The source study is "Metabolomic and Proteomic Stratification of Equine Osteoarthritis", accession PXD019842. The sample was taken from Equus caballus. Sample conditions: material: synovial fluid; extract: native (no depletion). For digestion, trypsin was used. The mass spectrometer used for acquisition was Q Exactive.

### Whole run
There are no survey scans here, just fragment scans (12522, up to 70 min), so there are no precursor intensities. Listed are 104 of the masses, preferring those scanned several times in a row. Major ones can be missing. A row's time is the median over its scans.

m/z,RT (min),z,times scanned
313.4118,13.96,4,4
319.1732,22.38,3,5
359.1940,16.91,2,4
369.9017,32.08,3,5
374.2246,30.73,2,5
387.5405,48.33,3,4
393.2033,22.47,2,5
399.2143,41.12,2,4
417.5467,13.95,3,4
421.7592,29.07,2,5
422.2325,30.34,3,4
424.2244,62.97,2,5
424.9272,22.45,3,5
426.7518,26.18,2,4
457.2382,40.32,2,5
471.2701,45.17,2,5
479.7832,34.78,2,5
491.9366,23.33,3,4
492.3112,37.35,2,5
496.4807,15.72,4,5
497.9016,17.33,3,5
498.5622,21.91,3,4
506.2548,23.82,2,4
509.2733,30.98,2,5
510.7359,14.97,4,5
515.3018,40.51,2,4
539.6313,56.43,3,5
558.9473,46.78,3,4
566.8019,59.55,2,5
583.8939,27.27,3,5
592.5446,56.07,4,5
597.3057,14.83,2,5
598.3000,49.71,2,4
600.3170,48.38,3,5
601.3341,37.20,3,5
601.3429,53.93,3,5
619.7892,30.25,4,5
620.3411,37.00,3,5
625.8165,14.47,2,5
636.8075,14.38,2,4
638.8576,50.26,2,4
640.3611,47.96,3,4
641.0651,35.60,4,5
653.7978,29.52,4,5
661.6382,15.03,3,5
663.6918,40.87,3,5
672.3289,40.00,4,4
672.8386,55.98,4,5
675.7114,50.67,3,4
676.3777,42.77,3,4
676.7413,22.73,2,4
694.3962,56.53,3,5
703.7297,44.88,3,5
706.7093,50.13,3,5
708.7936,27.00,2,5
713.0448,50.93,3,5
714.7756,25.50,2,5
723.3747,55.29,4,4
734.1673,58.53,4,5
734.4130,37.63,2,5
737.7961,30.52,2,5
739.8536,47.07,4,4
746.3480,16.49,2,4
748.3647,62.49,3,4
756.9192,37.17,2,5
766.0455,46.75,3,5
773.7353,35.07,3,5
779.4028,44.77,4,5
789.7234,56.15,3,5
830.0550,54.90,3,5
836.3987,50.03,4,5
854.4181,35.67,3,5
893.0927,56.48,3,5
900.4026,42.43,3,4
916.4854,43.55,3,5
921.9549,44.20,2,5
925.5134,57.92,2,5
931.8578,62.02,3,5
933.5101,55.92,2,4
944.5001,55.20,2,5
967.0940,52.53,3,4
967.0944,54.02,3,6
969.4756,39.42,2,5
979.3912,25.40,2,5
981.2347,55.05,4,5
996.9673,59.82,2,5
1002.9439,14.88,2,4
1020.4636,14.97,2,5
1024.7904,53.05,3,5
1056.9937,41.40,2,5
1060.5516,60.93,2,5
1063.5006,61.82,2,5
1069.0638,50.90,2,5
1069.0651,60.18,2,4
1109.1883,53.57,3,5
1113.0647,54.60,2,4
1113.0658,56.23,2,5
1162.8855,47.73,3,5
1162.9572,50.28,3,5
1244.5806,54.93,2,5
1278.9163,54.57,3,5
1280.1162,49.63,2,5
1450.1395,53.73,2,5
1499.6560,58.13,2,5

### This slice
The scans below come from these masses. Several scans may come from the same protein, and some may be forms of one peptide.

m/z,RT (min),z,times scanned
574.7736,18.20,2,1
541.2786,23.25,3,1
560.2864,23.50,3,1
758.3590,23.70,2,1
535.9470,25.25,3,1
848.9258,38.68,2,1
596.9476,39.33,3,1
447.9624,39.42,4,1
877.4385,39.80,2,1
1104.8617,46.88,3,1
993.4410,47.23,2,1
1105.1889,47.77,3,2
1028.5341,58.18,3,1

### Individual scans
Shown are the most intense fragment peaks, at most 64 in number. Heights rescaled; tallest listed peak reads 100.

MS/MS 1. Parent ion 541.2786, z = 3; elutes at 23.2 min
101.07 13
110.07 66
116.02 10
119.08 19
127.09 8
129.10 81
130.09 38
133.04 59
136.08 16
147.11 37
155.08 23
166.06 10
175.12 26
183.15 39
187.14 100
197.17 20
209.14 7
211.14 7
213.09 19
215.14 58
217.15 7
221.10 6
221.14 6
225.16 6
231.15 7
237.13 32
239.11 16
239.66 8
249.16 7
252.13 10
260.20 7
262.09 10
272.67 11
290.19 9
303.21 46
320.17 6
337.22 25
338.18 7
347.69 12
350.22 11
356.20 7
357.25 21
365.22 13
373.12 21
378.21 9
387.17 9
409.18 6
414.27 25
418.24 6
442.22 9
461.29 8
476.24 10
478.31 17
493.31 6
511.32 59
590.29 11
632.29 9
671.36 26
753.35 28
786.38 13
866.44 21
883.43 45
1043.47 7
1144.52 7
Peptide call: KIVHTC[+57.0215]PDC[+57.0215]PGPIK (0.99)
From: Fetuin B (FETUB, F6RRV1)
Explained peaks: {"110.07": "imm H", "129.10": "y1-H2O", "130.09": "y1-NH3", "133.04": "imm C(cam)", "147.11": "y1", "225.16": "b2-NH3", "231.15": "b4-NH3²⁺", "239.66": "b4²⁺", "252.13": "int. PGP", "260.20": "y2", "290.19": "b5²⁺", "320.17": "int. VHT-H2O", "338.18": "int. VHT", "350.22": "int. IVH", "357.25": "y3", "365.22": "int. PGPI", "373.12": "int. C[+57.0215]PD", "414.27": "y4", "442.22": "y8²⁺", "461.29": "b4-NH3", "476.24": "b8²⁺", "478.31": "b4", "511.32": "y5", "632.29": "y11-H2O²⁺", "671.36": "y6", "786.38": "y7", "883.43": "y8", "1043.47": "y9", "1144.52": "y10"}

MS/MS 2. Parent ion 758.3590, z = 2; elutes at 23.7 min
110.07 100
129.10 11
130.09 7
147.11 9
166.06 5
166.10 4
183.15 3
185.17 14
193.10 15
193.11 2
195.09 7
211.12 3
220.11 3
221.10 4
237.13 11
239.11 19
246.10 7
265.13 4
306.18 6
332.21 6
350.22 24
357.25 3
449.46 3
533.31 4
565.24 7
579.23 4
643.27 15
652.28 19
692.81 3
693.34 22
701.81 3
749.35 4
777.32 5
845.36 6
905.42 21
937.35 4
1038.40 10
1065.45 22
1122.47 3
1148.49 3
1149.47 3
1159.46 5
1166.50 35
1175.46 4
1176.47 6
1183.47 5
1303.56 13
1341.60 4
Peptide call: IVHTC[+57.0215]PDC[+57.0215]PGPIK + a sodium ion in place of a proton (+21.982 Da) (site open) (0.90)
From: Fetuin B (FETUB, F6RRV1)
Explained peaks: {"110.07": "imm H", "129.10": "y1-H2O", "130.09": "y1-NH3", "147.11": "y1", "185.17": "a2", "211.12": "int. HT-CO", "221.10": "int. HT-H2O", "237.13": "int. VH", "239.11": "int. HT", "332.21": "b3-H2O", "350.22": "b3", "357.25": "y3", "643.27": "y11-H2O²⁺", "652.28": "y11²⁺", "692.81": "y12-H2O²⁺", "701.81": "y12²⁺", "749.35": "prec-H2O²⁺", "845.36": "b7", "905.42": "y8", "1065.45": "y9", "1148.49": "y10-H2O", "1149.47": "y10-NH3", "1159.46": "b10", "1166.50": "y10", "1303.56": "y11"}

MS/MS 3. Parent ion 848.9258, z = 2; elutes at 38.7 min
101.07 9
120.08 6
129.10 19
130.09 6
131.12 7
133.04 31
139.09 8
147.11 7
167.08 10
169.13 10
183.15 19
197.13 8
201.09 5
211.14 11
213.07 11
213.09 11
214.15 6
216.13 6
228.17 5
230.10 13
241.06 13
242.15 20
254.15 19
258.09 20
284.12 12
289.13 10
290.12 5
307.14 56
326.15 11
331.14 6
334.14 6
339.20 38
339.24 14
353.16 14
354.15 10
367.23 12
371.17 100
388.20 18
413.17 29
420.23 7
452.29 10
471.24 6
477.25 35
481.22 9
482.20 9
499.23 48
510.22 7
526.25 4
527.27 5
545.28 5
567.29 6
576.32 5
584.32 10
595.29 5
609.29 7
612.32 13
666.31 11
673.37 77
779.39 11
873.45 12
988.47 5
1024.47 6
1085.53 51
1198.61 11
Peptide call: C[+57.0215]PLQLPDAEPVGIC[+57.0215]K (0.99)
From: Fetuin B (FETUB, F6RRV1)
Explained peaks: {"101.07": "imm Q", "129.10": "y1-H2O", "130.09": "y1-NH3", "133.04": "a1", "147.11": "y1", "169.13": "int. PV-CO", "183.15": "int. PL-CO", "197.13": "int. PV", "201.09": "int. AE", "211.14": "int. PL", "213.09": "int. PD", "214.15": "int. LQ-CO", "230.10": "a2", "242.15": "int. LQ", "254.15": "int. PVG", "258.09": "b2", "284.12": "int. PDA", "289.13": "y2-H2O", "290.12": "y2-NH3", "307.14": "y2", "331.14": "int. GIC[+57.0215]", "339.20": "int. PLQ", "353.16": "b3-H2O", "367.23": "int. PVGI", "371.17": "b3", "413.17": "int. PDAE", "420.23": "y3", "452.29": "int. PLQL", "471.24": "a4", "477.25": "y4", "481.22": "b4-H2O", "482.20": "b4-NH3", "499.23": "b4", "510.22": "int. PDAEP", "527.27": "int. PVGIC[+57.0215]", "576.32": "y5", "584.32": "a5", "595.29": "b5-NH3", "609.29": "int. PDAEPV", "612.32": "b5", "673.37": "y6", "873.45": "y8", "988.47": "y9", "1024.47": "b9", "1085.53": "y10", "1198.61": "y11"}

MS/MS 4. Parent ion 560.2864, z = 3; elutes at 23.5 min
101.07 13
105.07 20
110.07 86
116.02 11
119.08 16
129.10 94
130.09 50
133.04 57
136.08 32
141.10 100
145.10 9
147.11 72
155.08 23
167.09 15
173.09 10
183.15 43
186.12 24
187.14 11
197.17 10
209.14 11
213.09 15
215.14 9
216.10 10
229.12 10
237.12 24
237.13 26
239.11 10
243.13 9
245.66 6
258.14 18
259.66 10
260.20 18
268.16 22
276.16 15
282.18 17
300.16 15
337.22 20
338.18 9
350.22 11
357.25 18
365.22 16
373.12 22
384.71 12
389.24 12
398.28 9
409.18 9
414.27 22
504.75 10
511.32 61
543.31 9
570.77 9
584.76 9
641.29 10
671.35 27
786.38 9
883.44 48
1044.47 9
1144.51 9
Against scan 1, the neutral mass is about 57.02 Da heavier. Recurring here: that scan's y2, y3, y4, y5, y6, y7, y8 and y10. Shifted by that mass, divided by the ion's charge: that scan's b8²⁺ to 504.75.
Peptide call: [+57.0215]-KIVHTC[+57.0215]PDC[+57.0215]PGPIK (0.75); alternatively K[+57.0215]IVHTC[+57.0215]PDC[+57.0215]PGPIK (0.15)
The doubt is over which residue is modified.
From: Fetuin B (FETUB, F6RRV1)
Explained peaks under the best match: {"110.07": "imm H", "129.10": "y1-H2O", "130.09": "y1-NH3", "133.04": "imm C(cam)", "141.10": "b2-H2O²⁺", "147.11": "y1", "155.08": "int. PG", "186.12": "b1", "209.14": "int. VH-CO", "213.09": "int. PD", "237.13": "int. VH", "239.11": "int. HT", "259.66": "b4-NH3²⁺", "260.20": "y2", "268.16": "int. GPI", "282.18": "b2-NH3", "338.18": "int. VHT", "350.22": "int. IVH", "357.25": "y3", "365.22": "int. PGPI", "373.12": "int. C[+57.0215]PD", "398.28": "b3", "414.27": "y4", "504.75": "b8²⁺", "511.32": "y5", "584.76": "b9²⁺", "641.29": "y11²⁺", "671.35": "y6", "786.38": "y7", "883.44": "y8", "1144.51": "y10"}

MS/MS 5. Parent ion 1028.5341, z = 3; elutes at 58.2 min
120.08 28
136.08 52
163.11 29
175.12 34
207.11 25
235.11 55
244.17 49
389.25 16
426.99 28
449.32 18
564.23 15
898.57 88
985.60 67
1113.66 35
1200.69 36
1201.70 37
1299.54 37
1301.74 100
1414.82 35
Peptide call: YAVDDVQYTDEIASVLTSQSPSVLLTLR (0.90)
From: Xaa-Pro dipeptidase (PEPD, A0A9L0RR29)
Explained peaks: {"136.08": "imm Y", "175.12": "y1", "207.11": "a2", "235.11": "b2", "389.25": "y3", "564.23": "b5", "898.57": "y8", "985.60": "y9", "1113.66": "y10", "1200.69": "y11", "1201.70": "y11+i", "1299.54": "b11", "1301.74": "y12", "1414.82": "y13"}

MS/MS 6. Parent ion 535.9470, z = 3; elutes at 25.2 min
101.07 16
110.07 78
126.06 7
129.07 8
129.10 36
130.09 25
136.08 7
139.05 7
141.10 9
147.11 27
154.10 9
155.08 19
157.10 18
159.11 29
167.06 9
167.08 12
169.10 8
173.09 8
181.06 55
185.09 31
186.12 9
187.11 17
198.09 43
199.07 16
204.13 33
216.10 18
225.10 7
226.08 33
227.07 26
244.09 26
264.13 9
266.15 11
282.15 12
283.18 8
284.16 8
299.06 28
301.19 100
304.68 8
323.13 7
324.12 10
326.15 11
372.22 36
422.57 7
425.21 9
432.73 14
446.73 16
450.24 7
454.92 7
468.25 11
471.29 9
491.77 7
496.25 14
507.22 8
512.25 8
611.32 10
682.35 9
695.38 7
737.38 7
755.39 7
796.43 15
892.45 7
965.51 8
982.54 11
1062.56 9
Peptide call: QDPPSVSVTSHVAPGK (0.99)
From: Zinc-alpha-2-glycoprotein (AZGP1, A0A3Q2I8Y6)
Explained peaks: {"101.07": "a1", "110.07": "imm H", "129.10": "y1-H2O", "130.09": "y1-NH3", "141.10": "int. AP-CO", "147.11": "y1", "155.08": "int. PG", "157.10": "int. PS-CO", "167.08": "int. PS-H2O", "169.10": "int. AP", "185.09": "int. PS", "186.12": "y2-H2O", "187.11": "y2-NH3", "204.13": "y2", "216.10": "a2", "225.10": "int. SH", "226.08": "b2-H2O", "227.07": "b2-NH3", "244.09": "b2", "264.13": "int. PPS-H2O", "282.15": "int. PPS", "283.18": "y3-H2O", "284.16": "y3-NH3", "301.19": "y3", "304.68": "y6²⁺", "323.13": "b3-H2O", "324.12": "b3-NH3", "326.15": "int. TSH", "372.22": "y4", "422.57": "y13³⁺", "425.21": "int. VTSH", "454.92": "y14³⁺", "468.25": "int. PPSVS", "471.29": "y5", "491.77": "y10²⁺", "507.22": "b5-H2O", "695.38": "y7", "796.43": "y8", "965.51": "y10-NH3", "982.54": "y10"}

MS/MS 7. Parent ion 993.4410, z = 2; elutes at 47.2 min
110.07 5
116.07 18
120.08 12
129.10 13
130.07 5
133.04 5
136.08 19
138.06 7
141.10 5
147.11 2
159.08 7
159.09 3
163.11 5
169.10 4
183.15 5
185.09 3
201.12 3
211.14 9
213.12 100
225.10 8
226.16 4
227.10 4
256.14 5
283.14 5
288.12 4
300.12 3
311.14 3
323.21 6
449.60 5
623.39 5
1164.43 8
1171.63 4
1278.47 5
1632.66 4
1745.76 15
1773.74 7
Peptide call: SAEC[+57.0215]PGPAQEDNPWVLPP, carrying a sodium ion in place of a proton (+21.982 Da) at an undetermined site (0.40)
From: Fetuin B (FETUB, F6RRV1), if the peptide is right
Explained peaks: {"116.07": "y1", "133.04": "imm C(cam)", "141.10": "int. PA-CO", "159.08": "b2", "159.09": "imm W", "169.10": "int. PA", "183.15": "int. LP-CO", "211.14": "int. LP", "213.12": "y2", "288.12": "b3", "1164.43": "b11", "1278.47": "b12", "1745.76": "a16", "1773.74": "b16"}

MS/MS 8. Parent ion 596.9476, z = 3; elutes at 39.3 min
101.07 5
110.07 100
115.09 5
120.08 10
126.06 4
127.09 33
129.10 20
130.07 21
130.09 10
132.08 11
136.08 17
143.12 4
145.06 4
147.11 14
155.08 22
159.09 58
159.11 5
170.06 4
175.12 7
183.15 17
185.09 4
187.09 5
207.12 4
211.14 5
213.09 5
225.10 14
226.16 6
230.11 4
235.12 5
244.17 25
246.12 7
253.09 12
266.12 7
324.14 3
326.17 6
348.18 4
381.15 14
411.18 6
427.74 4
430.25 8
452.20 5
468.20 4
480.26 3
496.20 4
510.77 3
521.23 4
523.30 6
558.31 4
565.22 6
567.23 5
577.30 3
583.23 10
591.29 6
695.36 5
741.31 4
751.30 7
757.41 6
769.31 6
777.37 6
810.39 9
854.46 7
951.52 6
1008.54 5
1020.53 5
Peptide call: DGWHSWPIDHQWPK (0.99)
From: Hemopexin (HPX, F6X1I8)
Explained peaks: {"101.07": "imm Q", "110.07": "imm H", "129.10": "y1-H2O", "130.09": "y1-NH3", "145.06": "a2", "147.11": "y1", "159.09": "imm W", "183.15": "int. PI-CO", "211.14": "int. PI", "225.10": "int. HS", "226.16": "y2-H2O", "244.17": "y2", "253.09": "int. DH", "266.12": "int. HQ", "324.14": "int. WH", "326.17": "int. PID", "348.18": "y5²⁺", "381.15": "int. DHQ", "411.18": "int. WHS", "430.25": "y3", "452.20": "int. HQW", "468.20": "a4", "496.20": "b4", "510.77": "y8²⁺", "558.31": "y4", "565.22": "b5-H2O", "567.23": "int. DHQW", "583.23": "b5", "591.29": "int. PIDHQ", "695.36": "y5", "741.31": "a6", "751.30": "b6-H2O", "769.31": "b6", "777.37": "int. PIDHQW", "810.39": "y6", "1020.53": "y8"}

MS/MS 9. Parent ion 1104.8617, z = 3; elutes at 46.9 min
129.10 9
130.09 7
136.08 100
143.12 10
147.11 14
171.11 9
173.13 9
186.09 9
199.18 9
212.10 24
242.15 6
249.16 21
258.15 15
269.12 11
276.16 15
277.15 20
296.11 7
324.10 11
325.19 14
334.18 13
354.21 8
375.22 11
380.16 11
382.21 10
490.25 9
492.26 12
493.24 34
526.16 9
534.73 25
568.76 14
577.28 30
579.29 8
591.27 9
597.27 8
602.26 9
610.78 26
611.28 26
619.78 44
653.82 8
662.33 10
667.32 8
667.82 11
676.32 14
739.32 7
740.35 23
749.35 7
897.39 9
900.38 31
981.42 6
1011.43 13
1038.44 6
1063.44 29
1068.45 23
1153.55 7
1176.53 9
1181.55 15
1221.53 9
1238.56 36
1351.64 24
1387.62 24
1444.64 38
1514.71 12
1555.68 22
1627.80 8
Peptide call: SLGPHSC[+57.0215]SANGLGLYLIQGPNLYC[+57.0215]YSDVEK (0.99)
From: Hemopexin (HPX, F6X1I8)
Explained peaks: {"129.10": "y1-H2O", "130.09": "y1-NH3", "136.08": "imm Y", "143.12": "int. LG-CO", "147.11": "y1", "171.11": "int. LG", "173.13": "a2", "186.09": "int. AN", "212.10": "int. PN", "242.15": "int. IQ", "249.16": "int. LY-CO", "258.15": "b3", "269.12": "int. GPN", "276.16": "y2", "277.15": "int. LY", "296.11": "int. YC[+57.0215]-CO", "324.10": "int. YC[+57.0215]", "325.19": "int. PNL", "334.18": "int. GLY", "375.22": "y3", "382.21": "int. GPNL", "490.25": "y4", "492.26": "b5", "526.16": "int. C[+57.0215]YSD", "534.73": "b11²⁺", "577.28": "y5", "579.29": "b6", "591.27": "b12²⁺", "610.78": "b13-H2O²⁺", "611.28": "b13-NH3²⁺", "619.78": "b13²⁺", "667.32": "b14-H2O²⁺", "667.82": "b14-NH3²⁺", "676.32": "b14²⁺", "739.32": "b7", "740.35": "y6", "749.35": "b15-NH3²⁺", "897.39": "b9", "900.38": "y7", "1011.43": "b10", "1063.44": "y8", "1068.45": "b11", "1153.55": "a12", "1176.53": "y9", "1181.55": "b12", "1221.53": "b13-NH3", "1238.56": "b13", "1351.64": "b14", "1387.62": "y11", "1444.64": "y12", "1514.71": "b15", "1555.68": "y13-NH3", "1627.80": "b16"}

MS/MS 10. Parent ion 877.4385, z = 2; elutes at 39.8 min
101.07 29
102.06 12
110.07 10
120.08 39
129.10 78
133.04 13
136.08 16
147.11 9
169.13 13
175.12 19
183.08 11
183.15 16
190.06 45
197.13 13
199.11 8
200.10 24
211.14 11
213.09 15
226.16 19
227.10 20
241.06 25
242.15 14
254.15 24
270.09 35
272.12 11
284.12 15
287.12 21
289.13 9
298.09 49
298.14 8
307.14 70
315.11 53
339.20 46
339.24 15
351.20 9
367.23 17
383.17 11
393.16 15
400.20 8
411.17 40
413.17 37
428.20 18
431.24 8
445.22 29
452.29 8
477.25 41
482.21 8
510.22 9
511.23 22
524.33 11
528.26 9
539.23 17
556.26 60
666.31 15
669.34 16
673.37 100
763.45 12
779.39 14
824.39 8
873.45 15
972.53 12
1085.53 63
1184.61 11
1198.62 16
Peptide call: [+57.0215]-C[+57.0215]PLQLPDAEPVGIC[+57.0215]K (0.50)
From: Fetuin B (FETUB, F6RRV1), if the peptide is right
Explained peaks: {"101.07": "imm Q", "102.06": "imm E", "129.10": "y1-H2O", "133.04": "imm C(cam)", "147.11": "y1", "190.06": "a1", "254.15": "int. PVG", "284.12": "int. PDA", "287.12": "a2", "289.13": "y2-H2O", "298.14": "int. AEP", "307.14": "y2", "315.11": "b2", "339.20": "int. PLQ", "367.23": "int. PVGI", "400.20": "a3", "413.17": "int. PDAE", "428.20": "b3", "452.29": "int. PLQL", "477.25": "y4", "510.22": "int. PDAEP", "528.26": "a4", "539.23": "b4-NH3", "556.26": "b4", "669.34": "b5", "673.37": "y6", "873.45": "y8", "1085.53": "y10", "1198.62": "y11"}

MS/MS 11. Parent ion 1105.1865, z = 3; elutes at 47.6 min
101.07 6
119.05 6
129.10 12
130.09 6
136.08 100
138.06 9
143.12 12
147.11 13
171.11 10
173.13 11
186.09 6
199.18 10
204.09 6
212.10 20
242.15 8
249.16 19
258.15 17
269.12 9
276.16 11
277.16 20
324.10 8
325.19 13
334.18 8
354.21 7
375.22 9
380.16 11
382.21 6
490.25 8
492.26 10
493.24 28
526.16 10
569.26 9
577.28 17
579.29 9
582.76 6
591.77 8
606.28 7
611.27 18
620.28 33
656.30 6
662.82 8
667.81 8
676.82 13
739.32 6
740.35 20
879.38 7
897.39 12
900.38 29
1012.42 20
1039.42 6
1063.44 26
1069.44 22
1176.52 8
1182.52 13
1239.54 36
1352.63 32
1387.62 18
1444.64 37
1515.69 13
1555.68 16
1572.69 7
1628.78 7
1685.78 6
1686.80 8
Relative to scan 9, this peptide measures about 0.97 Da heavier. The peaks in common include scan 9's y4, y5, y6, y7, y8, y9, y11 and y12. Moved by the same mass, divided by the ion's charge: scan 9's b10 to 1012.42, b11 to 1069.44, b12 to 1182.52, b12²⁺ to 591.77, b13 to 1239.54.
Peptide call: SLGPHSC[+57.0215]SAN[+0.9840]GLGLYLIQGPNLYC[+57.0215]YSDVEK (0.99)
From: Hemopexin (HPX, F6X1I8)
Explained peaks: {"101.07": "imm Q", "129.10": "y1-H2O", "130.09": "y1-NH3", "136.08": "imm Y", "143.12": "int. LG-CO", "147.11": "y1", "171.11": "int. LG", "173.13": "a2", "186.09": "int. QG", "212.10": "int. PN", "242.15": "int. IQ", "249.16": "int. LY-CO", "258.15": "b3", "269.12": "int. GPN", "276.16": "y2", "277.16": "int. LY", "324.10": "int. YC[+57.0215]", "325.19": "int. PNL", "334.18": "int. GLY", "375.22": "y3", "382.21": "int. GPNL", "490.25": "y4", "492.26": "b5", "526.16": "int. C[+57.0215]YSD", "577.28": "y5", "579.29": "b6", "582.76": "b12-H2O²⁺", "591.77": "b12²⁺", "611.27": "b13-H2O²⁺", "620.28": "b13²⁺", "667.81": "b14-H2O²⁺", "676.82": "b14²⁺", "739.32": "b7", "740.35": "y6", "879.38": "b9-H2O", "897.39": "b9", "900.38": "y7", "1012.42": "b10", "1063.44": "y8", "1069.44": "b11", "1176.52": "y9", "1182.52": "b12", "1239.54": "b13", "1352.63": "b14", "1387.62": "y11", "1444.64": "y12", "1515.69": "b15", "1555.68": "y13-NH3", "1572.69": "y13", "1628.78": "b16", "1685.78": "y14"}

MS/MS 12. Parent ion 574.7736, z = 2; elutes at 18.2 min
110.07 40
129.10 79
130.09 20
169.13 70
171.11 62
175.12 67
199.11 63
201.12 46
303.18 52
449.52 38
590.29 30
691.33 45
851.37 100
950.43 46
Peptide call: TPVC[+57.0215]TSAEQR (0.99)
From: Multimerin-2 (MMRN2, F6SH74)
Explained peaks: {"171.11": "a2", "175.12": "y1", "199.11": "b2", "303.18": "y2", "590.29": "y5", "691.33": "y6", "851.37": "y7", "950.43": "y8"}

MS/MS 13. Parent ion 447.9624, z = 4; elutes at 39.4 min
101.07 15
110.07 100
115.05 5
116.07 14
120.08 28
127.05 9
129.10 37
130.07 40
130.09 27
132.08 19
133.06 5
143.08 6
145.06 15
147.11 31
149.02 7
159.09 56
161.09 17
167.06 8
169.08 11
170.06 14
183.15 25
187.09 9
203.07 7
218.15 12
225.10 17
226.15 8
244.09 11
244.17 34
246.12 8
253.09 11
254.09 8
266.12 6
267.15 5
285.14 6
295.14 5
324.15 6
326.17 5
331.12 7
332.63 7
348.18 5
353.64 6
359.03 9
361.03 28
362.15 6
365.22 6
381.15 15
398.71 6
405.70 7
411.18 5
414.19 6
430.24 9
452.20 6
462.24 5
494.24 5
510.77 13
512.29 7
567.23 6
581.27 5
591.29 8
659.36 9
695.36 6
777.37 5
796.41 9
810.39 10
The same neutral mass as scan 8, at another charge and at about the same time. Shared peaks include that scan's y1, y2, y3, y5, y5²⁺, y6 and y8²⁺.
Peptide call: DGWHSWPIDHQWPK (0.99)
From: Hemopexin (HPX, F6X1I8)
Explained peaks: {"101.07": "imm Q", "110.07": "imm H", "129.10": "y1-H2O", "130.09": "y1-NH3", "145.06": "a2", "147.11": "y1", "159.09": "imm W", "226.15": "y2-H2O", "244.17": "y2", "326.17": "int. PID", "348.18": "y5²⁺", "381.15": "int. DHQ", "405.70": "y6²⁺", "411.18": "b10³⁺", "430.24": "y3", "452.20": "int. HQW", "462.24": "y7²⁺", "494.24": "int. IDHQ", "510.77": "y8²⁺", "567.23": "int. DHQW", "591.29": "int. PIDHQ", "695.36": "y5", "777.37": "int. PIDHQW", "810.39": "y6"}
Probably co-isolated: TSDQIHFFFAK, 3+, precursor 447.56. Ions: y2 218.15, y3 365.22, y4 512.29, y5 659.36, y6 796.41

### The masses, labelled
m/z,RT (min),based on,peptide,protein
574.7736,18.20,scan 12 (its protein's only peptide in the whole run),TPVC[+57.0215]TSAEQR,MMRN2 (rests on one peptide)
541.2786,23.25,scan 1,KIVHTC[+57.0215]PDC[+57.0215]PGPIK,FETUB
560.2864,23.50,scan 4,[+57.0215]-KIVHTC[+57.0215]PDC[+57.0215]PGPIK (site uncertain),FETUB
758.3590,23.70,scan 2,IVHTC[+57.0215]PDC[+57.0215]PGPIK with a sodium ion in place of a proton (+21.982 Da) (unlocalised),FETUB
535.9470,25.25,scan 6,QDPPSVSVTSHVAPGK,AZGP1
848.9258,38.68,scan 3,C[+57.0215]PLQLPDAEPVGIC[+57.0215]K,FETUB
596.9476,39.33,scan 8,DGWHSWPIDHQWPK,HPX
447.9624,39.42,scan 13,DGWHSWPIDHQWPK,HPX
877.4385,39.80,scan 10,[+57.0215]-C[+57.0215]PLQLPDAEPVGIC[+57.0215]K (only a guess),"FETUB, if the peptide is right"
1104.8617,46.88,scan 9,SLGPHSC[+57.0215]SANGLGLYLIQGPNLYC[+57.0215]YSDVEK,HPX
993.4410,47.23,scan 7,SAEC[+57.0215]PGPAQEDNPWVLPP with a sodium ion in place of a proton (+21.982 Da); the site is not settled (only a guess),"FETUB, if the peptide is right"
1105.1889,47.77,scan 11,SLGPHSC[+57.0215]SAN[+0.9840]GLGLYLIQGPNLYC[+57.0215]YSDVEK,HPX
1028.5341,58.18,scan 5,YAVDDVQYTDEIASVLTSQSPSVLLTLR,PEPD

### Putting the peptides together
- Scans 1, 2, 3 and 4: 3 peptides of Fetuin B (FETUB, F6RRV1). These scans cover residues 150-163 and 230-244 of its 371 residues. Scans 7 and 10 may belong here too.
- Scans 8, 9, 11 and 13: 2 peptides of Hemopexin (HPX, F6X1I8). These scans cover residues 290-303 and 412-441 of its 462 residues.